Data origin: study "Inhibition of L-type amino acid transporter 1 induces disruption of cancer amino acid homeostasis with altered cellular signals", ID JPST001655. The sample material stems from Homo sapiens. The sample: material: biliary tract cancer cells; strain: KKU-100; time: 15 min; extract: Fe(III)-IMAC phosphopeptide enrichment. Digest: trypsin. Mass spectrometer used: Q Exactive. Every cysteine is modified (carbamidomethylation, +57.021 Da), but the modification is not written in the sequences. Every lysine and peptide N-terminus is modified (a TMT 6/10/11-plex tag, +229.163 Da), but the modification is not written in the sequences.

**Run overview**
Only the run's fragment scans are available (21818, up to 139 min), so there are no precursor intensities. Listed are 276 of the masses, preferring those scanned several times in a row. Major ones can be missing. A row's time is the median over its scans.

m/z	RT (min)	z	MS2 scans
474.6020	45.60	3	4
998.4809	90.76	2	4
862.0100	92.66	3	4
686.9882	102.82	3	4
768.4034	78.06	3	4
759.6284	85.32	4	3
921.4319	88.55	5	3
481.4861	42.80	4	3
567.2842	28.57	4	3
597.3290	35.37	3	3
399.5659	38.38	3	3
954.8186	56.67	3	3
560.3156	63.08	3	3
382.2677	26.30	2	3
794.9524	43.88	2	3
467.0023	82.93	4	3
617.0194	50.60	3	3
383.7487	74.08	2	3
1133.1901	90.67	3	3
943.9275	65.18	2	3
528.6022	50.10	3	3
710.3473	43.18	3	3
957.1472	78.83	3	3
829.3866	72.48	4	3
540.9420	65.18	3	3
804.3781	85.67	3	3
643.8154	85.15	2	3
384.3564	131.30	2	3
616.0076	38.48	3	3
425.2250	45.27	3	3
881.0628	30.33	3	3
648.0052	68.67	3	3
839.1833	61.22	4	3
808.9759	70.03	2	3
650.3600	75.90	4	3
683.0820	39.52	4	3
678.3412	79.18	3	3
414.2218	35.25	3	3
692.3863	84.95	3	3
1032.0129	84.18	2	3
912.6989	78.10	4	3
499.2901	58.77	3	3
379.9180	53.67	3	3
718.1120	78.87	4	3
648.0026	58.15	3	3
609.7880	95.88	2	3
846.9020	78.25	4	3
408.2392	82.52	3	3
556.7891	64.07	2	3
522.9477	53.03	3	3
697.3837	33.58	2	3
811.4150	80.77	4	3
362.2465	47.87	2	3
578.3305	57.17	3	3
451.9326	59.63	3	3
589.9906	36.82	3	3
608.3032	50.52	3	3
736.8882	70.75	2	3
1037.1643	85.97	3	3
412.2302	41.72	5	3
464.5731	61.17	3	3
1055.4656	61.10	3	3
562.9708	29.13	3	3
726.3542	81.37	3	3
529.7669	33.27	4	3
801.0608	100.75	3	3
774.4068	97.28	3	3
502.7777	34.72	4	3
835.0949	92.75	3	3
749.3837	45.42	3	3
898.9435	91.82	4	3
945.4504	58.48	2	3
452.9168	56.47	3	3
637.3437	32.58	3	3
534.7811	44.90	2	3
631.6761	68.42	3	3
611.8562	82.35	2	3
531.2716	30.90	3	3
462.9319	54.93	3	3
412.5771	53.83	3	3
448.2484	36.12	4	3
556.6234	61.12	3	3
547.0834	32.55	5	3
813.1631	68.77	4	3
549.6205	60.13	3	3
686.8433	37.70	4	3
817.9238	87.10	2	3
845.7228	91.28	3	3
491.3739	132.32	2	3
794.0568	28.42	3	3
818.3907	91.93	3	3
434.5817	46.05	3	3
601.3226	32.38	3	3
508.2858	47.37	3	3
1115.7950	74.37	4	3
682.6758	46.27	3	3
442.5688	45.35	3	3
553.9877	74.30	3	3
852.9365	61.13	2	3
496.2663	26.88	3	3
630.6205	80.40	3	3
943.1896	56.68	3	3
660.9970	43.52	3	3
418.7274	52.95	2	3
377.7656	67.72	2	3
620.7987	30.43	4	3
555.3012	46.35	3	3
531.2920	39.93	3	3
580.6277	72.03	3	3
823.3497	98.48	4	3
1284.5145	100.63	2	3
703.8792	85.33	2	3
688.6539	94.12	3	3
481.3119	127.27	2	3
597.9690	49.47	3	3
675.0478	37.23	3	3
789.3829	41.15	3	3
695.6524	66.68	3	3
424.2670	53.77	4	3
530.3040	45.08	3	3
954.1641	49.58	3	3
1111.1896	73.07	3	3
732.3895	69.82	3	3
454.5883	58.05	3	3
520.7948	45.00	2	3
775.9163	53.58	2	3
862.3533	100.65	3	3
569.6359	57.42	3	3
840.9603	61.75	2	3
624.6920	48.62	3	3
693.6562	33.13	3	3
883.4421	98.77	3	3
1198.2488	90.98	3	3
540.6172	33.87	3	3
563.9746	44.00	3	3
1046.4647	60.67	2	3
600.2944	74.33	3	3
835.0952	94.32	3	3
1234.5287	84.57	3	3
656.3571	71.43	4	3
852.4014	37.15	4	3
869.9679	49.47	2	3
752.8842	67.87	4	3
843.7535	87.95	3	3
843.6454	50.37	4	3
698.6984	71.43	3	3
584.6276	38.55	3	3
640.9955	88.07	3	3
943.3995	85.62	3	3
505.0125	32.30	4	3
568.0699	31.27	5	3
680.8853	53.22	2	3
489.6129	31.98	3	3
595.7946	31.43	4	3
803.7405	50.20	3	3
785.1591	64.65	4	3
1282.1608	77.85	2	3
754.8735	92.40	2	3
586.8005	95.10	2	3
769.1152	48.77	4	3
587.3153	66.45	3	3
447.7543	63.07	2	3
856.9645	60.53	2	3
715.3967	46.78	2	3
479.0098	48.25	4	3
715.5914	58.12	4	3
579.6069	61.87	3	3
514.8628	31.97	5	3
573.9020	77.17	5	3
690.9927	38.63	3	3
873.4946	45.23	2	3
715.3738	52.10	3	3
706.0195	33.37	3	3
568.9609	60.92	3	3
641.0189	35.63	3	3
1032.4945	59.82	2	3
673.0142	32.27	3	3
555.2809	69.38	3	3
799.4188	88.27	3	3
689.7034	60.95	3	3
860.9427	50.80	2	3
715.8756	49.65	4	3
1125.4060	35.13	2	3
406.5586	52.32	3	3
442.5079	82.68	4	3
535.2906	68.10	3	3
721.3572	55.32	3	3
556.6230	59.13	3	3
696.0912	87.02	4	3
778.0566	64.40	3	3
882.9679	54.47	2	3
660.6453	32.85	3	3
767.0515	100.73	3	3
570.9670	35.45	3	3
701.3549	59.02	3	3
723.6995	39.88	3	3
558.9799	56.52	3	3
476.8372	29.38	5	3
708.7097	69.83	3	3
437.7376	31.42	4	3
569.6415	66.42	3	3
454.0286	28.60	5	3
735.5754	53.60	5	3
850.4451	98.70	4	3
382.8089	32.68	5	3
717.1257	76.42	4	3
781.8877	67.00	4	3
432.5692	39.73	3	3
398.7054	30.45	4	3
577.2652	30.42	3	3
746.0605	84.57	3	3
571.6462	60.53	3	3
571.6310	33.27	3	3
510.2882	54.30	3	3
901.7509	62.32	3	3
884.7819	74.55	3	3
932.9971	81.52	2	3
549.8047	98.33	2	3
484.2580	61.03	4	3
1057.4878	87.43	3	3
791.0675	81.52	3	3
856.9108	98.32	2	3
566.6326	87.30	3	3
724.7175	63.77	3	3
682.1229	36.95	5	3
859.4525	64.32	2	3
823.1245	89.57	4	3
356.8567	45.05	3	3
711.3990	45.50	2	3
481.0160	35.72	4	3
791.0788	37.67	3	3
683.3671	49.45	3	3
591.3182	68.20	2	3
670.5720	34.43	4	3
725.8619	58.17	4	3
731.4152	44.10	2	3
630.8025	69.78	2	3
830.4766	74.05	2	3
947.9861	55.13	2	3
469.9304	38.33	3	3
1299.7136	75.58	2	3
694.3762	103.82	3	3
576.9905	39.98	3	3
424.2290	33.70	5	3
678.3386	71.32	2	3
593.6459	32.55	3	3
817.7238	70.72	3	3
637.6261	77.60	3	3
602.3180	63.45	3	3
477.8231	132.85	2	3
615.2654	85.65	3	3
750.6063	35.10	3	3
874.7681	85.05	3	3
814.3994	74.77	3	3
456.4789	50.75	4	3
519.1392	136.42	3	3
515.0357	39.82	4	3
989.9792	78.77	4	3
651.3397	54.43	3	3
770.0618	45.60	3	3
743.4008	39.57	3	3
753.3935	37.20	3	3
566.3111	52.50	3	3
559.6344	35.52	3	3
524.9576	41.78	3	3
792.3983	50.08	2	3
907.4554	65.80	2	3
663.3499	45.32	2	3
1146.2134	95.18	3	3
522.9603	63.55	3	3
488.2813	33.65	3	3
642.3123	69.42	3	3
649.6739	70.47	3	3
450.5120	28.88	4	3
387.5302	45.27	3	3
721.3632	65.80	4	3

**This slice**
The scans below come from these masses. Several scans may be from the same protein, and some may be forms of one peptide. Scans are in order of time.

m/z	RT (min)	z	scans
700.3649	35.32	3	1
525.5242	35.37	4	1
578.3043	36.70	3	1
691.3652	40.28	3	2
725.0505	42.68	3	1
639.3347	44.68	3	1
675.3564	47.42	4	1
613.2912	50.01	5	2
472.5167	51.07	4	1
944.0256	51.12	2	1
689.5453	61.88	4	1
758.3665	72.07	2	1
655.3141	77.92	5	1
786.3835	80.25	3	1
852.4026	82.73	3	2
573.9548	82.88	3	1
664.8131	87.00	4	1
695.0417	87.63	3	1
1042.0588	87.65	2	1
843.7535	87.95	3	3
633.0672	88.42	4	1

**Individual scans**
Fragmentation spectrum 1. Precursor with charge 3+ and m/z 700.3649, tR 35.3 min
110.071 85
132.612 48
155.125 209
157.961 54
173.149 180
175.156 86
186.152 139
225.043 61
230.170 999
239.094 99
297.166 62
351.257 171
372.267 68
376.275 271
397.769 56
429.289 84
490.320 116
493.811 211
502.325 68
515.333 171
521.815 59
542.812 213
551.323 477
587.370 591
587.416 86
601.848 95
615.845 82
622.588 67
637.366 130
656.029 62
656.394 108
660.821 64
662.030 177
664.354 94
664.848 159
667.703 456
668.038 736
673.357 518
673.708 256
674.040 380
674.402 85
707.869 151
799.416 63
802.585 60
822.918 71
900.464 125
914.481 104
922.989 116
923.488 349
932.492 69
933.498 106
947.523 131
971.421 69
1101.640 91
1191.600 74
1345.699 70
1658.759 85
Matches:
* KRNEDEDS[Phospho]PNK (0.99)
Peak annotations:
m/z 230.170: intact tag
m/z 668.038: precursor-H3PO4^3 M+1
m/z 587.370: y3
m/z 673.357: b7^2
m/z 551.323: b5^2
m/z 667.703: precursor-H3PO4^3
m/z 376.275: y1
m/z 542.812: b5-NH3^2
m/z 493.811: b4^2
m/z 664.848: b7-NH3^2
m/z 707.869: b8-H3PO4^2
m/z 900.464: y6-H3PO4
m/z 490.320: y2
m/z 656.394: y4-H3PO4
m/z 664.354: b7-H2O^2
m/z 1101.640: b5
m/z 429.289: b3^2
m/z 615.845: b6^2
m/z 1345.699: b7
m/z 372.267: b2^2

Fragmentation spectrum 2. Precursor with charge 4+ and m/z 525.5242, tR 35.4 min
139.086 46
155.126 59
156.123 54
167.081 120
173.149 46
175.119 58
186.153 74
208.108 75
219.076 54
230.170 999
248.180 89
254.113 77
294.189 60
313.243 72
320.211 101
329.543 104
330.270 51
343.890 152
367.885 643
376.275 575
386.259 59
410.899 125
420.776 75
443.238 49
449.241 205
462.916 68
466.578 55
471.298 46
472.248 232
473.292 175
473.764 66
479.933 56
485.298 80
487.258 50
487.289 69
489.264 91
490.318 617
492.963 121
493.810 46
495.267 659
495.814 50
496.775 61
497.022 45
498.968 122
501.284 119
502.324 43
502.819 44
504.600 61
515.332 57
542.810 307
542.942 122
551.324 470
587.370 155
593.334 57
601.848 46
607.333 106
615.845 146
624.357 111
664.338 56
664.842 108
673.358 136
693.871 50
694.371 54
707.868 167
Same neutral mass as scan 1, in a different charge state and at about the same time. The peaks in common include scan 1's b4^2, b5^2, b6^2, b7^2, y1, y2 and y3.
Matches:
* KRNEDEDS[Phospho]PNK (0.99)
Peak annotations:
m/z 230.170: intact tag
m/z 367.885: b5^3
m/z 490.318: y2
m/z 376.275: y1
m/z 551.324: b5^2
m/z 542.810: b5-NH3^2
m/z 449.241: b7^3
m/z 473.292: y2-NH3
m/z 707.868: b8-H3PO4^2
m/z 587.370: y3
m/z 615.845: b6^2
m/z 673.358: b7^2
m/z 410.899: b6^3
m/z 664.842: b7-NH3^2
m/z 607.333: b6-NH3^2
m/z 329.543: b4^3
m/z 485.298: b4-NH3^2
m/z 420.776: b3-NH3^2
m/z 294.189: y3^2
m/z 493.810: b4^2

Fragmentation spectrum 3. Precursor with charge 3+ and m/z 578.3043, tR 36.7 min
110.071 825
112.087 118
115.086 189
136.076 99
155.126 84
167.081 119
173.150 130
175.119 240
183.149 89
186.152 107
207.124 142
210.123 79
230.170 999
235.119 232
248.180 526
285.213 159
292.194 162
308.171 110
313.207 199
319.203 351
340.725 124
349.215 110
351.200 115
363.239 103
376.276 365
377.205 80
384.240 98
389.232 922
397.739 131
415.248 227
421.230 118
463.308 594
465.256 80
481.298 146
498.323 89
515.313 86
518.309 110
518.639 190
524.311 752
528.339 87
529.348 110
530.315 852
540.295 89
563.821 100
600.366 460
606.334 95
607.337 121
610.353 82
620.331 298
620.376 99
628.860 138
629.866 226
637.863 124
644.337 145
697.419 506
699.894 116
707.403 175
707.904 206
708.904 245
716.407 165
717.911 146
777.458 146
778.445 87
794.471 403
Matches:
* M[Oxidation]PARAS[Phospho]PPHSK (0.99)
Peak annotations:
m/z 230.170: intact tag
m/z 110.071: imm H
m/z 463.308: y2
m/z 697.419: y4
m/z 600.366: y3
m/z 794.471: y5
m/z 376.276: y1
m/z 629.866: y10-H3PO4^2
m/z 481.298: b3-CH4SO
m/z 397.739: y5^2
m/z 112.087: imm R-NH3
m/z 421.230: b6-H3PO4^2
m/z 351.200: b4^2
m/z 349.215: y4^2
m/z 377.205: b1

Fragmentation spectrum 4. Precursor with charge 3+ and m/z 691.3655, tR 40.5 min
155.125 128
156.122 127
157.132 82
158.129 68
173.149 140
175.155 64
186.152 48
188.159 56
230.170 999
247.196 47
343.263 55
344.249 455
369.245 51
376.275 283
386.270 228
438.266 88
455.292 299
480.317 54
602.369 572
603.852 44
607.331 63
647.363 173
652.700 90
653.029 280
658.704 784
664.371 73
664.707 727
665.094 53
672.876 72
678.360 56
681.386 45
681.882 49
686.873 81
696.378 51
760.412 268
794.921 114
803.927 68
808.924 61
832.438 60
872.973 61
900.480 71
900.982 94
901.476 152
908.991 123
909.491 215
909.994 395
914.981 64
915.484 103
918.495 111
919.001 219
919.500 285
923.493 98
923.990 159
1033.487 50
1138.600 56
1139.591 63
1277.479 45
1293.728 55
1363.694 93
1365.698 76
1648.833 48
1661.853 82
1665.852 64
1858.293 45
Matches:
* RS[Phospho]PESCSKPEK (0.99)
Peak annotations:
m/z 230.170: intact tag
m/z 658.704: precursor-H3PO4^3
m/z 602.369: y3
m/z 455.292: b2-H3PO4
m/z 376.275: y1
m/z 760.412: y9^2
m/z 386.270: b1
m/z 647.363: y7^2
m/z 794.921: y10-H3PO4^2
m/z 686.873: b8-H3PO4^2
m/z 1293.728: y7
m/z 480.317: y4^2
m/z 681.386: b4-H3PO4
m/z 603.852: y6^2

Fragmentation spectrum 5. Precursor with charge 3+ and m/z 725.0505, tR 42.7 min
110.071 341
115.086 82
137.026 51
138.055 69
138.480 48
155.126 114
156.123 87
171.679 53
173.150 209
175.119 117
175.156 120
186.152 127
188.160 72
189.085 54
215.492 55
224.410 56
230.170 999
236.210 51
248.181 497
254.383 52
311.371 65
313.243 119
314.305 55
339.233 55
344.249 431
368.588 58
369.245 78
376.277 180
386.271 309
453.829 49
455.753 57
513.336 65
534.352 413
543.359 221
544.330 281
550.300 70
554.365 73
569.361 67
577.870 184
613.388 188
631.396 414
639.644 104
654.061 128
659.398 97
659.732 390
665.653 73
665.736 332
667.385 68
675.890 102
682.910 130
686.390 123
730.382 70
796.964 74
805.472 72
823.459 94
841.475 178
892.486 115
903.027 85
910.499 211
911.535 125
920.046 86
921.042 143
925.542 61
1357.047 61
Matches:
* RPATADS[Phospho]PKPS[Phospho]AK (0.95)
Peak annotations:
m/z 230.170: intact tag
m/z 534.352: y6-H3PO4^2
m/z 386.271: b1
m/z 910.499: b7-H3PO4
m/z 613.388: y4-H3PO4
m/z 376.277: y1
m/z 841.475: b6
m/z 682.910: b9-H3PO4^2
m/z 823.459: b6-H2O
m/z 554.365: b3
m/z 455.753: b7-H3PO4^2

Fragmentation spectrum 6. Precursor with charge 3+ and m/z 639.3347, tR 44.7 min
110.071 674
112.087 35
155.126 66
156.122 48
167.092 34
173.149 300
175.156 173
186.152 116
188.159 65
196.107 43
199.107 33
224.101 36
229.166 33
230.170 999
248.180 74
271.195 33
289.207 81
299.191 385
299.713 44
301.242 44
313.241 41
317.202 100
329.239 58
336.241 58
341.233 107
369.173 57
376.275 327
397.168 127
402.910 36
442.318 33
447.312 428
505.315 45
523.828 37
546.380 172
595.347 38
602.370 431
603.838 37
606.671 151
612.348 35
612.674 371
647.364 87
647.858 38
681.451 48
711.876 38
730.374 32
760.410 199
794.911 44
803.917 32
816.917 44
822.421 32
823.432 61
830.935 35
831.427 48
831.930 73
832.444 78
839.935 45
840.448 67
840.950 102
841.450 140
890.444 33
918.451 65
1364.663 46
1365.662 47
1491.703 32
Relative to scan 4, this peptide measures about 156.09 Da lighter. The peaks in common include scan 4's y1, y3, y6^2, y7^2 and y9^2.
Matches:
* S[Phospho]PESCSKPEK (0.99)
Peak annotations:
m/z 230.170: intact tag
m/z 602.370: y3
m/z 376.275: y1
m/z 760.410: y9^2
m/z 606.671: precursor-H3PO4^3
m/z 397.168: b1
m/z 647.364: y7^2
m/z 918.451: int PESCSK
m/z 369.173: a1
m/z 505.315: y2
m/z 711.876: y8^2
m/z 603.838: y6^2
m/z 523.828: y5^2

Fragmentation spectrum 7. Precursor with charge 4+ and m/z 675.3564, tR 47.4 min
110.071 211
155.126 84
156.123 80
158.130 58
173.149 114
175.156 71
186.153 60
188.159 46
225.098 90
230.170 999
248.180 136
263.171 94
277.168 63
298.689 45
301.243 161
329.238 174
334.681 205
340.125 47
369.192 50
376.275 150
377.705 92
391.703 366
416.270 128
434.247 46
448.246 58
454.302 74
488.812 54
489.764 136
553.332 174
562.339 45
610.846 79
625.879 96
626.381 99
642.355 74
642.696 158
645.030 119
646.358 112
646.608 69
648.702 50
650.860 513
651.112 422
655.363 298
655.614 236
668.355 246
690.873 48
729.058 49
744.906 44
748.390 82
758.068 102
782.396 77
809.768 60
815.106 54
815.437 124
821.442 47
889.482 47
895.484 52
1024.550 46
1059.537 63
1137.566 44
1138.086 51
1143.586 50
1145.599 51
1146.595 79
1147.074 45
Matches:
* VSHDNLTVERDES[Phospho]SSKK (0.65)
* VSHDNLTVERDESS[Phospho]SKK (0.20)
* VSHDNLTVERDESSS[Phospho]KK (0.10)
Positional isomers that this scan does not fully resolve.
Peak annotations for the first candidate:
m/z 230.170: intact tag
m/z 650.860: precursor-H3PO4^4
m/z 651.112: precursor-H3PO4^4 M+1
m/z 391.703: b5^2
m/z 668.355: b4
m/z 110.071: imm H
m/z 334.681: b4^2
m/z 329.238: b1
m/z 553.332: b3
m/z 301.243: a1
m/z 376.275: y1
m/z 489.764: b7-H2O^2
m/z 416.270: b2
m/z 748.390: b11^2
m/z 610.846: y7-H3PO4^2
m/z 782.396: b5
m/z 454.302: y4^2
m/z 277.168: b3^2
m/z 448.246: b6^2
m/z 488.812: y5-H3PO4^2
m/z 895.484: b6
m/z 690.873: b10^2
m/z 340.125: int SHD
m/z 1024.550: y14-H3PO4^2

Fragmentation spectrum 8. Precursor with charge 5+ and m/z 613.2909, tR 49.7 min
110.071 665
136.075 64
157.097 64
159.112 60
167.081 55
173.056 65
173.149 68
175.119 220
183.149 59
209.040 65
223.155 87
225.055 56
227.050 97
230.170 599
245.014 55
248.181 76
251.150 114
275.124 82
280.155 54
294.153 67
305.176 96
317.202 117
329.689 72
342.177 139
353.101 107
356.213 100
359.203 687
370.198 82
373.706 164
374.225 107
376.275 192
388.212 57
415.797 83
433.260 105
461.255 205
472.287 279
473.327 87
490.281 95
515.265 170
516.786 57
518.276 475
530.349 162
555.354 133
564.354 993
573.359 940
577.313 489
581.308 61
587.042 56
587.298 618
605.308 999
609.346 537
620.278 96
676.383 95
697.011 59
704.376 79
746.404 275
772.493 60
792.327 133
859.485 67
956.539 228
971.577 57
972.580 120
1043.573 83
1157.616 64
Matches: no peptide assigned

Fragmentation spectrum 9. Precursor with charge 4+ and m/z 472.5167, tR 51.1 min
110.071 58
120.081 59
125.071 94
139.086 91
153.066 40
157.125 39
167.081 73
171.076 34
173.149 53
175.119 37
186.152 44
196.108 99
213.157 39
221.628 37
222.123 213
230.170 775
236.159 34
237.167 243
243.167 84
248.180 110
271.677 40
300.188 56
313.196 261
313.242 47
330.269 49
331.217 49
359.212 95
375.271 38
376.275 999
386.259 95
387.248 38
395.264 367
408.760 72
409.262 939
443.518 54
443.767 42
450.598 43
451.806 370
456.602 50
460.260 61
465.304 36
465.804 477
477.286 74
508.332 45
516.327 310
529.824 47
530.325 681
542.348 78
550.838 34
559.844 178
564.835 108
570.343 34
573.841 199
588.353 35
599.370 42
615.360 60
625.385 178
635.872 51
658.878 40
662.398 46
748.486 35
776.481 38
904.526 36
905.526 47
Matches:
* ETKLESTS[Phospho]PK (0.85)
* ETKLES[Phospho]TSPK (0.10)
Positional isomers that this scan does not fully resolve.
Peak annotations for the first candidate:
m/z 376.275: y1
m/z 409.262: b3^2
m/z 230.170: intact tag
m/z 530.325: b5^2
m/z 465.804: b4^2
m/z 237.167: y2^2
m/z 573.841: b6^2
m/z 564.835: b6-H2O^2
m/z 359.212: b1
m/z 542.348: y3-H3PO4
m/z 460.260: b2
m/z 615.360: b7-H2O^2
m/z 331.217: a1
m/z 271.677: y3-H3PO4^2
m/z 658.878: b8-H3PO4^2

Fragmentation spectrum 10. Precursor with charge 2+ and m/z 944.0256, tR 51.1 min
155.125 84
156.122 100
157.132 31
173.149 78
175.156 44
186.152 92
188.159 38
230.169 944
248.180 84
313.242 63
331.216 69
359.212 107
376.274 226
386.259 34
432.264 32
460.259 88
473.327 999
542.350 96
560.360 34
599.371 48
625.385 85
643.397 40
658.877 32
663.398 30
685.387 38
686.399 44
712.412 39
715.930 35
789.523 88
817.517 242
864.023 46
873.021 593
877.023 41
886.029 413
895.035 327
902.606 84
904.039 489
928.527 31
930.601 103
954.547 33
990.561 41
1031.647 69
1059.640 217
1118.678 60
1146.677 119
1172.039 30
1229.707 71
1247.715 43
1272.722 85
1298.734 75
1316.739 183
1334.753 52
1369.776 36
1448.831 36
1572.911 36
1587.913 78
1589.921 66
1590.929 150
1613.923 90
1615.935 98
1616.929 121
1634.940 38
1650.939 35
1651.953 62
Same neutral mass as scan 9, at another charge and at about the same time. Shared peaks include scan 9's b1, b2 and y1.
Matches:
* ETKLESTS[Phospho]PK (0.95)
* ETKLEST[Phospho]SPK (0.05)
Positional isomers that this scan does not fully resolve.
Peak annotations for the first candidate:
m/z 473.327: y2
m/z 230.169: intact tag
m/z 895.035: precursor-H3PO4^2
m/z 817.517: b3
m/z 376.274: y1
m/z 1059.640: b5
m/z 1316.739: b8-H3PO4
m/z 1146.677: b6
m/z 359.212: b1
m/z 930.601: b4
m/z 542.350: y3-H3PO4
m/z 789.523: a3
m/z 460.259: b2
m/z 902.606: a4
m/z 1229.707: b7-H2O
m/z 1031.647: a5
m/z 331.216: a1
m/z 1118.678: a6
m/z 1247.715: b7
m/z 643.397: y4-H3PO4
m/z 715.930: y9-H3PO4^2
m/z 432.264: a2
m/z 658.877: b8-H3PO4^2

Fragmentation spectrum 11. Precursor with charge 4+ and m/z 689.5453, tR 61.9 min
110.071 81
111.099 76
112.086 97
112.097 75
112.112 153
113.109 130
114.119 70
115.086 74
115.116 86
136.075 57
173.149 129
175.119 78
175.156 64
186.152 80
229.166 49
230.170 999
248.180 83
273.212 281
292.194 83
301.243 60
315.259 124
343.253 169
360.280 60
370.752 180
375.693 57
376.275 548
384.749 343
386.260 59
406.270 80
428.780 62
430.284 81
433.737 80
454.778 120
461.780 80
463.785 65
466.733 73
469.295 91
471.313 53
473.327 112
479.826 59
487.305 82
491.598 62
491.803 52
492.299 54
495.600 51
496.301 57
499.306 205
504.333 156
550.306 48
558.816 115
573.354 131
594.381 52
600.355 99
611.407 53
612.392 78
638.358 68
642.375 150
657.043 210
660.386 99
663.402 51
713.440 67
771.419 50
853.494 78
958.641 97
Matches: no peptide assigned

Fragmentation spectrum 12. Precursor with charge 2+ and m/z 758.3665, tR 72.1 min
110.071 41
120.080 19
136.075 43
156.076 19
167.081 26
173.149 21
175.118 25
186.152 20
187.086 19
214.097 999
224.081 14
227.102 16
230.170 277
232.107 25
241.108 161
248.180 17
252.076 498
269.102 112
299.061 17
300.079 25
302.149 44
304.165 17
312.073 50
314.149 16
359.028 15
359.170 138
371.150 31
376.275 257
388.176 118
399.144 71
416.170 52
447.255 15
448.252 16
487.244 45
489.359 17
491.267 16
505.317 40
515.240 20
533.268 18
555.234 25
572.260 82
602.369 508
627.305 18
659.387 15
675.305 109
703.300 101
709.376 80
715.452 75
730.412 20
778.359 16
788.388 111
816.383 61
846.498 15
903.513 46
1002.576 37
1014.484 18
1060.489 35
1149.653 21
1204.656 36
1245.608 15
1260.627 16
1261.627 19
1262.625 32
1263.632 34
Matches:
* VY[Phospho]MRNS[Phospho]K (0.85)
Peak annotations:
m/z 230.170: intact tag
m/z 376.275: y1
m/z 675.305: a3
m/z 703.300: b3
m/z 572.260: b2
m/z 709.376: precursor-H3PO4^2
m/z 715.452: y4-H3PO4
m/z 136.075: imm Y
m/z 846.498: y5-H3PO4

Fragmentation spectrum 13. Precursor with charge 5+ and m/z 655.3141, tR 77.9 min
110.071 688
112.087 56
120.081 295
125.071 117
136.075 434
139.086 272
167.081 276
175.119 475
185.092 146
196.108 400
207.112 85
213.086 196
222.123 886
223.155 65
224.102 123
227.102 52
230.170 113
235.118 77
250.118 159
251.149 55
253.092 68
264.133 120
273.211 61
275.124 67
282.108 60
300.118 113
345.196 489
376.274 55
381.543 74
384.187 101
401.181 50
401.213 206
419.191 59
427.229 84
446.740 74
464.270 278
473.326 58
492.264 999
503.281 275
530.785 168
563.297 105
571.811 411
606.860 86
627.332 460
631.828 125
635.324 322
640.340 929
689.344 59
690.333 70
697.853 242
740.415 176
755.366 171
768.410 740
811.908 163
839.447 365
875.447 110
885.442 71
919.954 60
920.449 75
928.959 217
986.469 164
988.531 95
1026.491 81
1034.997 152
Matches:
* DFYLATS[Phospho]PPDSFLDDHHLTRPHPER (0.90)
* DFYLAT[Phospho]SPPDSFLDDHHLTRPHPER (0.05)
Positional isomers that this scan does not fully resolve.
Peak annotations for the first candidate:
m/z 492.264: b2
m/z 640.340: y10^2
m/z 768.410: b4
m/z 110.071: imm H
m/z 345.196: b1
m/z 175.119: y1
m/z 627.332: a3
m/z 136.075: imm Y
m/z 571.811: y9^2
m/z 839.447: b5
m/z 635.324: y5
m/z 120.081: imm F
m/z 464.270: a2
m/z 503.281: y8^2
m/z 697.853: y11^2
m/z 928.959: y15^2
m/z 401.213: y3
m/z 213.086: int PD
m/z 740.415: a4
m/z 755.366: y12^2
m/z 986.469: y16^2
m/z 811.908: y13^2
m/z 1034.997: y17^2
m/z 185.092: int PD-CO
m/z 631.828: y10-NH3^2
m/z 230.170: intact tag
m/z 300.118: int PDS
m/z 875.447: y7-NH3
m/z 563.297: y9-NH3^2
m/z 384.187: y3-NH3
m/z 988.531: y8-NH3
m/z 427.229: y10^3
m/z 1026.491: y17-NH3^2
m/z 235.118: int PH
m/z 920.449: y15-NH3^2
m/z 381.543: y9^3
m/z 446.740: y7^2
m/z 885.442: y14^2
m/z 690.333: y17^3
m/z 253.092: int DH
m/z 275.124: int HH
m/z 223.155: int HL-CO
m/z 282.108: int PDS-H2O
m/z 919.954: y15-H2O^2
m/z 689.344: y11-NH3^2
m/z 112.087: imm R-NH3
m/z 251.149: int HL
m/z 227.102: int PE

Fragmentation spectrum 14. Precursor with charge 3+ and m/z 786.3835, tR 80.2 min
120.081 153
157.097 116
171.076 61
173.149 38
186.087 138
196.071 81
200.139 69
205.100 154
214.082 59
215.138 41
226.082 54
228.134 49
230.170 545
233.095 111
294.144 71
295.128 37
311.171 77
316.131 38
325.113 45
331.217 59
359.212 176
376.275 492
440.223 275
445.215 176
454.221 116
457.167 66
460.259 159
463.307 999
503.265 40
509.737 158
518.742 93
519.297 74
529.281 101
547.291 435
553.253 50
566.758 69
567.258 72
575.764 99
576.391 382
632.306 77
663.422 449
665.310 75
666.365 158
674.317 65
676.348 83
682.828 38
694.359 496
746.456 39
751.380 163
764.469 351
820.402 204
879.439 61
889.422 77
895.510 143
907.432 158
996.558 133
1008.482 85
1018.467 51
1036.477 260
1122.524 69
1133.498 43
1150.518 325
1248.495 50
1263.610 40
Matches:
* ETSFGS[Phospho]SENITMTSLSK (0.65)
* ETSFGSS[Phospho]ENITMTSLSK (0.30)
Positional isomers that this scan does not fully resolve.
Peak annotations for the first candidate:
m/z 463.307: y2
m/z 230.170: intact tag
m/z 694.359: b4
m/z 376.275: y1
m/z 663.422: y4
m/z 547.291: b3
m/z 576.391: y3
m/z 764.469: y5
m/z 1150.518: b9-H3PO4
m/z 1036.477: b8-H3PO4
m/z 820.402: b6-H3PO4
m/z 359.212: b1
m/z 751.380: b5
m/z 460.259: b2
m/z 907.432: b7-H3PO4
m/z 666.365: a4
m/z 205.100: int TM-CO
m/z 120.081: imm F
m/z 895.510: y6
m/z 996.558: y7
m/z 233.095: int TM
m/z 529.281: b3-H2O
m/z 676.348: b4-H2O
m/z 519.297: a3
m/z 200.139: int NI-CO
m/z 331.217: a1
m/z 1248.495: b9
m/z 228.134: int NI
m/z 215.138: int IT
m/z 1263.610: b10-H3PO4
m/z 746.456: y5-H2O

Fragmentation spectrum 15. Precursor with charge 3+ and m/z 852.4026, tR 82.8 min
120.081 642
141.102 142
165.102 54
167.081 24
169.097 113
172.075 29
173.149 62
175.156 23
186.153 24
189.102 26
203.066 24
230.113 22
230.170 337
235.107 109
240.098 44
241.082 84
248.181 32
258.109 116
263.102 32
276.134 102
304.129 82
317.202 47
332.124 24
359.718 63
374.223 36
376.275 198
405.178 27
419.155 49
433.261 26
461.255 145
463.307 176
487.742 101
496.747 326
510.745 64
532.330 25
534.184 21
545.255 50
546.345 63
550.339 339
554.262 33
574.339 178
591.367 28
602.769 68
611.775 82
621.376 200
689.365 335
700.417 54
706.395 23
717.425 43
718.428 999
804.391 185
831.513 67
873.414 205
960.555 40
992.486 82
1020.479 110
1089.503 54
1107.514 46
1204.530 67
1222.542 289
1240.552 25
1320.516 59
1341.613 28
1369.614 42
Matches:
* SGSLDDS[Phospho]FSDFQELPASSK (0.95)
Peak annotations:
m/z 718.428: y5
m/z 120.081: imm F
m/z 550.339: y3
m/z 230.170: intact tag
m/z 689.365: b5
m/z 1222.542: b10-H3PO4
m/z 873.414: b7-H3PO4
m/z 621.376: y4
m/z 376.275: y1
m/z 804.391: b6
m/z 574.339: b4
m/z 463.307: y2
m/z 461.255: b3
m/z 141.102: int PA-CO
m/z 258.109: int QE
m/z 169.097: int PA
m/z 1020.479: b8-H3PO4
m/z 235.107: int FS
m/z 276.134: int FQ
m/z 831.513: y6
m/z 546.345: a4
m/z 359.718: y5^2
m/z 1320.516: b10
m/z 700.417: y5-H2O
m/z 317.202: b1
m/z 1107.514: b9-H3PO4
m/z 240.098: int QE-H2O
m/z 1369.614: b11-H3PO4
m/z 960.555: y7
m/z 374.223: b2
m/z 263.102: int DF
m/z 405.178: int FQE
m/z 433.261: a3
m/z 532.330: y3-H2O
m/z 203.066: int SD
m/z 230.113: int QE-CO

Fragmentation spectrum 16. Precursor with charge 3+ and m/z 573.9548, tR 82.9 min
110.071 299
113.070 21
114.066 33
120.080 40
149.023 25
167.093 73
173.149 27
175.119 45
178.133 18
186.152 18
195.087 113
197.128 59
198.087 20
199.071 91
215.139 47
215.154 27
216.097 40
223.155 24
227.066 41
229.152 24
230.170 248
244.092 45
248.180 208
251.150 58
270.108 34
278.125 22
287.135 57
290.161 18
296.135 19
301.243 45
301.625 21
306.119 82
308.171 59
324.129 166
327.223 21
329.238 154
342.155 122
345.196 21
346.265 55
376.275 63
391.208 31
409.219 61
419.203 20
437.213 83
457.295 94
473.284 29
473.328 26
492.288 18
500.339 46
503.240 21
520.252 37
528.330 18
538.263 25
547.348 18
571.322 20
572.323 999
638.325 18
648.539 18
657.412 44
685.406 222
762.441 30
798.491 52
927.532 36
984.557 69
Matches:
* VQDLIEGHLTAS[Phospho]Q (0.95)
* VQDLIEGHLT[Phospho]ASQ (0.05)
Positional isomers that this scan does not fully resolve.
Peak annotations for the first candidate:
m/z 572.323: b3
m/z 110.071: imm H
m/z 230.170: intact tag
m/z 685.406: b4
m/z 324.129: int EGH
m/z 329.238: b1
m/z 195.087: int GH
m/z 457.295: b2
m/z 437.213: int IEGH
m/z 306.119: int EGH-H2O
m/z 167.093: int GH-CO
m/z 984.557: b7
m/z 409.219: int GHLT
m/z 197.128: int LT-H2O
m/z 308.171: int GHL
m/z 251.150: int HL
m/z 287.135: y3-H3PO4
m/z 798.491: b5
m/z 215.139: int LT
m/z 301.243: a1
m/z 244.092: int QD
m/z 657.412: a4
m/z 216.097: y2-H3PO4
m/z 927.532: b6
m/z 223.155: int HL-CO
m/z 638.325: y6-H3PO4

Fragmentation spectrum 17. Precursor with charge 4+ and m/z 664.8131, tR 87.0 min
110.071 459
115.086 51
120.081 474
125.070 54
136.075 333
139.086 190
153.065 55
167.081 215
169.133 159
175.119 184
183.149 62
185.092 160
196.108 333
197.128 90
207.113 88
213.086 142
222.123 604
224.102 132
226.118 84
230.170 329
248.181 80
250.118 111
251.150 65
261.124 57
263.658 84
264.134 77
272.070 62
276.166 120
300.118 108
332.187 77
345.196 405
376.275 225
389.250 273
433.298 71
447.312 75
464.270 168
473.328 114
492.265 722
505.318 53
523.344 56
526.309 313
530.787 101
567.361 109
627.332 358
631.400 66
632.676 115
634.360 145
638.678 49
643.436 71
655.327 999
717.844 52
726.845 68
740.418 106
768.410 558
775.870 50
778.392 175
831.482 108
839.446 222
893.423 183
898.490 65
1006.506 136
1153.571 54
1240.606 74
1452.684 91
Relative to scan 13, this peptide measures about 616.31 Da lighter. Shared peaks include scan 13's b1, b2, b4, b5 and y1. Shifted by that mass, divided by the ion's charge: scan 13's y9^2 to 263.658 (y4^2 here), y10^2 to 332.187 (y5^2 here), y17^2 to 726.845 (y12^2 here).
Matches:
* DFYLATS[Phospho]PPDSFLDDHHLTR (0.90)
* DFYLAT[Phospho]SPPDSFLDDHHLTR (0.10)
Positional isomers that this scan does not fully resolve.
Peak annotations for the first candidate:
m/z 655.327: b3
m/z 492.265: b2
m/z 768.410: b4
m/z 120.081: imm F
m/z 110.071: imm H
m/z 345.196: b1
m/z 627.332: a3
m/z 136.075: imm Y
m/z 230.170: intact tag
m/z 526.309: y4
m/z 389.250: y3
m/z 839.446: b5
m/z 175.119: y1
m/z 893.423: y7
m/z 778.392: y6
m/z 464.270: a2
m/z 185.092: int PD-CO
m/z 213.086: int PD
m/z 1006.506: y8
m/z 276.166: y2
m/z 300.118: int PDS
m/z 740.418: a4
m/z 1452.684: y12
m/z 263.658: y4^2
m/z 332.187: y5^2
m/z 1240.606: y10
m/z 726.845: y12^2
m/z 251.150: int HL
m/z 1153.571: y9
m/z 717.844: y12-H2O^2

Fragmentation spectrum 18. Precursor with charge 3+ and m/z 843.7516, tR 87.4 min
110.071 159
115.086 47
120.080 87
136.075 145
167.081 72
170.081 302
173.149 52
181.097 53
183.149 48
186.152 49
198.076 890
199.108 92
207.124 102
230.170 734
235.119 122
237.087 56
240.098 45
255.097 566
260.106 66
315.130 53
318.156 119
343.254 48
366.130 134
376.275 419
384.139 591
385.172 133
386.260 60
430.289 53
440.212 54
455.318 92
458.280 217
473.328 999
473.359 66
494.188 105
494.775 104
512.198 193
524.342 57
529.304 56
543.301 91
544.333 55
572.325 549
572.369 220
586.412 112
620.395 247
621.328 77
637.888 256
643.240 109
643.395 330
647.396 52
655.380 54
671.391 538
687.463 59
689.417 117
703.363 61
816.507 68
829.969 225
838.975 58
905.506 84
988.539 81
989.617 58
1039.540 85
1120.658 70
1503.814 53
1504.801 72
Matches:
* LDNVPHT[Phospho]PSS[Phospho]YIETLPK (0.40)
* LDNVPHT[Phospho]PSSY[Phospho]IETLPK (0.30)
* LDNVPHT[Phospho]PS[Phospho]SYIETLPK (0.30)
Positional isomers that this scan does not fully resolve.
Peak annotations for the first candidate:
m/z 473.328: y2
m/z 230.170: intact tag
m/z 572.325: b3
m/z 671.391: b4
m/z 376.275: y1
m/z 643.395: a4
m/z 458.280: b2
m/z 110.071: imm H
m/z 136.075: imm Y
m/z 586.412: y3
m/z 494.775: b7-H3PO4^2
m/z 455.318: y2-H2O
m/z 543.301: b8-H3PO4^2
m/z 905.506: b6
m/z 988.539: b7-H3PO4
m/z 621.328: y8-H2O^2
m/z 816.507: y5
m/z 687.463: y4
m/z 544.333: a3
m/z 430.289: a2
m/z 343.254: b1

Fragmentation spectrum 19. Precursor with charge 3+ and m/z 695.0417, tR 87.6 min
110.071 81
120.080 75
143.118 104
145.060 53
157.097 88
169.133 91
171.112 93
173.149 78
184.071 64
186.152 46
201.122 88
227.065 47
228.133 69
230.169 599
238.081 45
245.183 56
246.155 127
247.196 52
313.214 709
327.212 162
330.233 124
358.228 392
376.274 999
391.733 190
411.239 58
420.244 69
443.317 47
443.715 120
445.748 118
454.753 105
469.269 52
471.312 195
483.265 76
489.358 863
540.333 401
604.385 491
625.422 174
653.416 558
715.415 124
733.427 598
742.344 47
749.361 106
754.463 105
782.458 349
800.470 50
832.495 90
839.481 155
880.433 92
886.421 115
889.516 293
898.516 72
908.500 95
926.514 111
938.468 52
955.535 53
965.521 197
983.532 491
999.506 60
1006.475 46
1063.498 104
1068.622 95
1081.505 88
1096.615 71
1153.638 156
Matches:
* QLS[Phospho]LEGSGLGVEDLK (0.99)
Peak annotations:
m/z 376.274: y1
m/z 489.358: y2
m/z 230.169: intact tag
m/z 733.427: y4
m/z 653.416: b4-H3PO4
m/z 604.385: y3
m/z 983.532: b8-H3PO4
m/z 540.333: b3-H3PO4
m/z 358.228: b1
m/z 782.458: b5-H3PO4
m/z 889.516: y6
m/z 471.312: b2
m/z 1153.638: b10-H3PO4
m/z 839.481: b6-H3PO4
m/z 715.415: y4-H2O
m/z 330.233: a1
m/z 926.514: b7-H3PO4
m/z 143.118: int GL-CO
m/z 1063.498: b8-H2O
m/z 171.112: int GL
m/z 880.433: b5
m/z 832.495: y5
m/z 157.097: int GV
m/z 1081.505: b8
m/z 1096.615: b9-H3PO4
m/z 228.133: int GLG
m/z 245.183: y2^2
m/z 145.060: int GS
m/z 443.317: a2
m/z 1006.475: b7-H2O

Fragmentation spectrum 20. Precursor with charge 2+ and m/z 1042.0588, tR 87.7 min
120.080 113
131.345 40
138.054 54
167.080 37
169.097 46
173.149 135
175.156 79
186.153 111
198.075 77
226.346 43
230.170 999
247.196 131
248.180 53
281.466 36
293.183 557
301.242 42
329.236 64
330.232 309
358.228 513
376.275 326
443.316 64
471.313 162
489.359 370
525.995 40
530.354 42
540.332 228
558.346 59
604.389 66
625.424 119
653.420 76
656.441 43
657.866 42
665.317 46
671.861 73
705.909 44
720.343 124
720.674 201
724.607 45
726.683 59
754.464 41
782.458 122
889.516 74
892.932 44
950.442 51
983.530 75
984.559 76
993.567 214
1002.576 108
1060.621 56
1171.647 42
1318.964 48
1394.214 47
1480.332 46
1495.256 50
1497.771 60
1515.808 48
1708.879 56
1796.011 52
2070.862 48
Same neutral mass as scan 19, in a different charge state and at about the same time. Recurring here: scan 19's b1, b2, y1, y2, y3 and y6.
Matches:
* QLS[Phospho]LEGSGLGVEDLK (0.95)
* QLSLEGS[Phospho]GLGVEDLK (0.05)
Positional isomers that this scan does not fully resolve.
Peak annotations for the first candidate:
m/z 230.170: intact tag
m/z 358.228: b1
m/z 489.359: y2
m/z 376.275: y1
m/z 330.232: a1
m/z 540.332: b3-H3PO4
m/z 471.313: b2
m/z 782.458: b5-H3PO4
m/z 653.420: b4-H3PO4
m/z 983.530: b8-H3PO4
m/z 889.516: y6
m/z 604.389: y3
m/z 443.316: a2

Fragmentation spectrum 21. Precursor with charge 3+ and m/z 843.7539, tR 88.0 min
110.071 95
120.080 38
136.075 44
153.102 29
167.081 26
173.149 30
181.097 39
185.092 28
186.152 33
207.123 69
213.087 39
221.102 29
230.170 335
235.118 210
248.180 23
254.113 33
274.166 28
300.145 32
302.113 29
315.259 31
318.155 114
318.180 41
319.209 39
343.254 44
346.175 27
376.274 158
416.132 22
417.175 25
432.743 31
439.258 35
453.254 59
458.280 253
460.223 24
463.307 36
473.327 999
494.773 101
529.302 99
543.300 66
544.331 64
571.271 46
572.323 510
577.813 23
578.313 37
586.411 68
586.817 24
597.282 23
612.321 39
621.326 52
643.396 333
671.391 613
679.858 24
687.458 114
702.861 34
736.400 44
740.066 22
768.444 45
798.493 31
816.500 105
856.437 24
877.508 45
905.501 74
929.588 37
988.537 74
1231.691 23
Matches:
* LDNVPHT[Phospho]PSS[Phospho]YIETLPK (0.80)
* LDNVPHT[Phospho]PS[Phospho]SYIETLPK (0.10)
* LDNVPHT[Phospho]PSSY[Phospho]IETLPK (0.10)
Positional isomers that this scan does not fully resolve.
Peak annotations for the first candidate:
m/z 473.327: y2
m/z 671.391: b4
m/z 572.323: b3
m/z 230.170: intact tag
m/z 643.396: a4
m/z 458.280: b2
m/z 235.118: int PH
m/z 376.274: y1
m/z 687.458: y4
m/z 816.500: y5
m/z 494.773: b7-H3PO4^2
m/z 110.071: imm H
m/z 905.501: b6
m/z 988.537: b7-H3PO4
m/z 207.123: int PH-CO
m/z 586.411: y3
m/z 543.300: b8-H3PO4^2
m/z 544.331: a3
m/z 453.254: b6^2
m/z 621.326: y8-H2O^2
m/z 768.444: b5
m/z 877.508: a6
m/z 343.254: b1
m/z 136.075: imm Y
m/z 929.588: y6
m/z 798.493: y5-H2O
m/z 315.259: a1
m/z 185.092: int PS
m/z 167.081: int PS-H2O
m/z 586.817: b9-H3PO4^2
m/z 416.132: int PHT[Phospho]

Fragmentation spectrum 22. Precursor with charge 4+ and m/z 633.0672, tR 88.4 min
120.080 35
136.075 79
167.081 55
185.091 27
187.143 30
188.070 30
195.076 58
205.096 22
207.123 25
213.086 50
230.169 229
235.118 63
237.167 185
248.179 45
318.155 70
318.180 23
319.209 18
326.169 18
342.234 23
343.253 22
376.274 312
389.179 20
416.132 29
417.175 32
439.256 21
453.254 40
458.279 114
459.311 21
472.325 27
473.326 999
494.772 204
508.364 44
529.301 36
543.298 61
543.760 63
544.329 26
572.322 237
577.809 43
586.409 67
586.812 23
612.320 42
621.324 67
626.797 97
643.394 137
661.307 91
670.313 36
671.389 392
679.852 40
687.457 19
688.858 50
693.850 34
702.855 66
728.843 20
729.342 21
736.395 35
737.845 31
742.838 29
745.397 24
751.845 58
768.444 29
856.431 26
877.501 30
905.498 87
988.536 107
Matches:
* LDNVPHT[Phospho]PS[Phospho]SYIETLPK (0.65)
* LDNVPHT[Phospho]PSS[Phospho]YIETLPK (0.35)
Positional isomers that this scan does not fully resolve.
Peak annotations for the first candidate:
m/z 473.326: y2
m/z 671.389: b4
m/z 376.274: y1
m/z 572.322: b3
m/z 230.169: intact tag
m/z 494.772: b7-H3PO4^2
m/z 237.167: y2^2
m/z 643.394: a4
m/z 458.279: b2
m/z 988.536: b7-H3PO4
m/z 626.797: b9-H3PO4^2
m/z 905.498: b6
m/z 136.075: imm Y
m/z 586.409: y3
m/z 235.118: int PH
m/z 543.760: b7^2
m/z 543.298: b8-H3PO4^2
m/z 751.845: b11-H3PO4^2
m/z 453.254: b6^2
m/z 670.313: b10-H3PO4^2
m/z 877.501: a6
m/z 768.444: b5
m/z 416.132: int PHT[Phospho]
m/z 544.329: a3
m/z 207.123: int PH-CO
m/z 343.253: b1
m/z 687.457: y4

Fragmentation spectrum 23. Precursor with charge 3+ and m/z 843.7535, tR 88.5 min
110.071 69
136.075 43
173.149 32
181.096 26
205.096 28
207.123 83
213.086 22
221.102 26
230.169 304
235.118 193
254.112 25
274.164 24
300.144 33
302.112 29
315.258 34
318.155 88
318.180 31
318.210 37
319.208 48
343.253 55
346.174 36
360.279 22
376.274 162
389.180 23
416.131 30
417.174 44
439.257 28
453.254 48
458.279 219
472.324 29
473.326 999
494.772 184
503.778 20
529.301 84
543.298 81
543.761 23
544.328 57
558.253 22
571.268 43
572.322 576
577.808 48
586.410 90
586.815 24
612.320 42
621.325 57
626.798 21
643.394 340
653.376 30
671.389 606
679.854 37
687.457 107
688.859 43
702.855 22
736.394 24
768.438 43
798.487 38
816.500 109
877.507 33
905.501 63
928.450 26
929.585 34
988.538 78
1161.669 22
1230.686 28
Matches:
* LDNVPHT[Phospho]PSS[Phospho]YIETLPK (0.65)
* LDNVPHT[Phospho]PS[Phospho]SYIETLPK (0.30)
Positional isomers that this scan does not fully resolve.
Peak annotations for the first candidate:
m/z 473.326: y2
m/z 671.389: b4
m/z 572.322: b3
m/z 643.394: a4
m/z 230.169: intact tag
m/z 458.279: b2
m/z 235.118: int PH
m/z 494.772: b7-H3PO4^2
m/z 376.274: y1
m/z 816.500: y5
m/z 687.457: y4
m/z 586.410: y3
m/z 207.123: int PH-CO
m/z 543.298: b8-H3PO4^2
m/z 988.538: b7-H3PO4
m/z 110.071: imm H
m/z 905.501: b6
m/z 621.325: y8-H2O^2
m/z 544.328: a3
m/z 343.253: b1
m/z 453.254: b6^2
m/z 136.075: imm Y
m/z 768.438: b5
m/z 798.487: y5-H2O
m/z 315.258: a1
m/z 929.585: y6
m/z 877.507: a6
m/z 653.376: b4-H2O
m/z 416.131: int PHT[Phospho]
m/z 586.815: b9-H3PO4^2
m/z 543.761: b7^2
m/z 1161.669: y8-H3PO4
m/z 626.798: b9-H2O^2

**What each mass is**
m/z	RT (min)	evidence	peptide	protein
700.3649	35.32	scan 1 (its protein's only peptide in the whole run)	KRNEDEDS[Phospho]PNK	RPL31 (rests on one peptide)
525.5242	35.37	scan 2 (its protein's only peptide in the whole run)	KRNEDEDS[Phospho]PNK	RPL31 (rests on one peptide)
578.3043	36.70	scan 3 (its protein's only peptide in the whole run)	M[Oxidation]PARAS[Phospho]PPHSK	FBRSL1 (rests on one peptide)
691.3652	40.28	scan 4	RS[Phospho]PESCSKPEK	MLLT1
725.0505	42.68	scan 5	RPATADS[Phospho]PKPS[Phospho]AK	MLLT1
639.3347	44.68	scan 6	S[Phospho]PESCSKPEK	MLLT1
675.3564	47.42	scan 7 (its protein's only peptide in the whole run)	VSHDNLTVERDES[Phospho]SSKK (site uncertain)	MID1 (rests on one peptide)
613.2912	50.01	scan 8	unlabelled	-
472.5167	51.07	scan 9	ETKLESTS[Phospho]PK (site uncertain)	MLLT1
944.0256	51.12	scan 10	ETKLESTS[Phospho]PK (site uncertain)	MLLT1
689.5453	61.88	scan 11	unlabelled	-
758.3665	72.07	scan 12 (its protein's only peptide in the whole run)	VY[Phospho]MRNS[Phospho]K	FASLG (rests on one peptide)
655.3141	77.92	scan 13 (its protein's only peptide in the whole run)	DFYLATS[Phospho]PPDSFLDDHHLTRPHPER (site uncertain)	PRKAA1 (rests on one peptide)
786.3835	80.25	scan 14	ETSFGS[Phospho]SENITMTSLSK (site uncertain)	SYNRG
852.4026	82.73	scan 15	SGSLDDS[Phospho]FSDFQELPASSK	SYNRG
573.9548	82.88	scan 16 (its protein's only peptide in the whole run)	VQDLIEGHLTAS[Phospho]Q (site uncertain)	GEMIN6 (rests on one peptide)
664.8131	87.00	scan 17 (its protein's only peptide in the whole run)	DFYLATS[Phospho]PPDSFLDDHHLTR (site uncertain)	PRKAA1 (rests on one peptide)
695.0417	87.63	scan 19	QLS[Phospho]LEGSGLGVEDLK	SYNRG
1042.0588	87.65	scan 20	QLS[Phospho]LEGSGLGVEDLK (site uncertain)	SYNRG
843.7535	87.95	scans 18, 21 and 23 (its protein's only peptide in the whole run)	LDNVPHT[Phospho]PSS[Phospho]YIETLPK (site uncertain)	NAP1L4 (rests on one peptide)
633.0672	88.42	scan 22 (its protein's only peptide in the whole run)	LDNVPHT[Phospho]PS[Phospho]SYIETLPK (site uncertain)	NAP1L4 (rests on one peptide)

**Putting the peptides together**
- Scans 4, 5, 6, 9 and 10: 4 peptides of Protein ENL (MLLT1, Q03111). These scans cover residues 260-269, 286-298 and 474-484 of its 559 residues.
- Scans 13 and 17: 2 peptides of 5'-AMP-activated protein kinase catalytic subunit alpha-1 (PRKAA1, Q13131). These scans cover residues 350-374 of its 559 residues.
- Scans 14, 15, 19 and 20: 3 peptides of Synergin gamma (SYNRG, Q9UMZ2). These scans cover residues 467-485, 750-764 and 930-946 of its 1314 residues.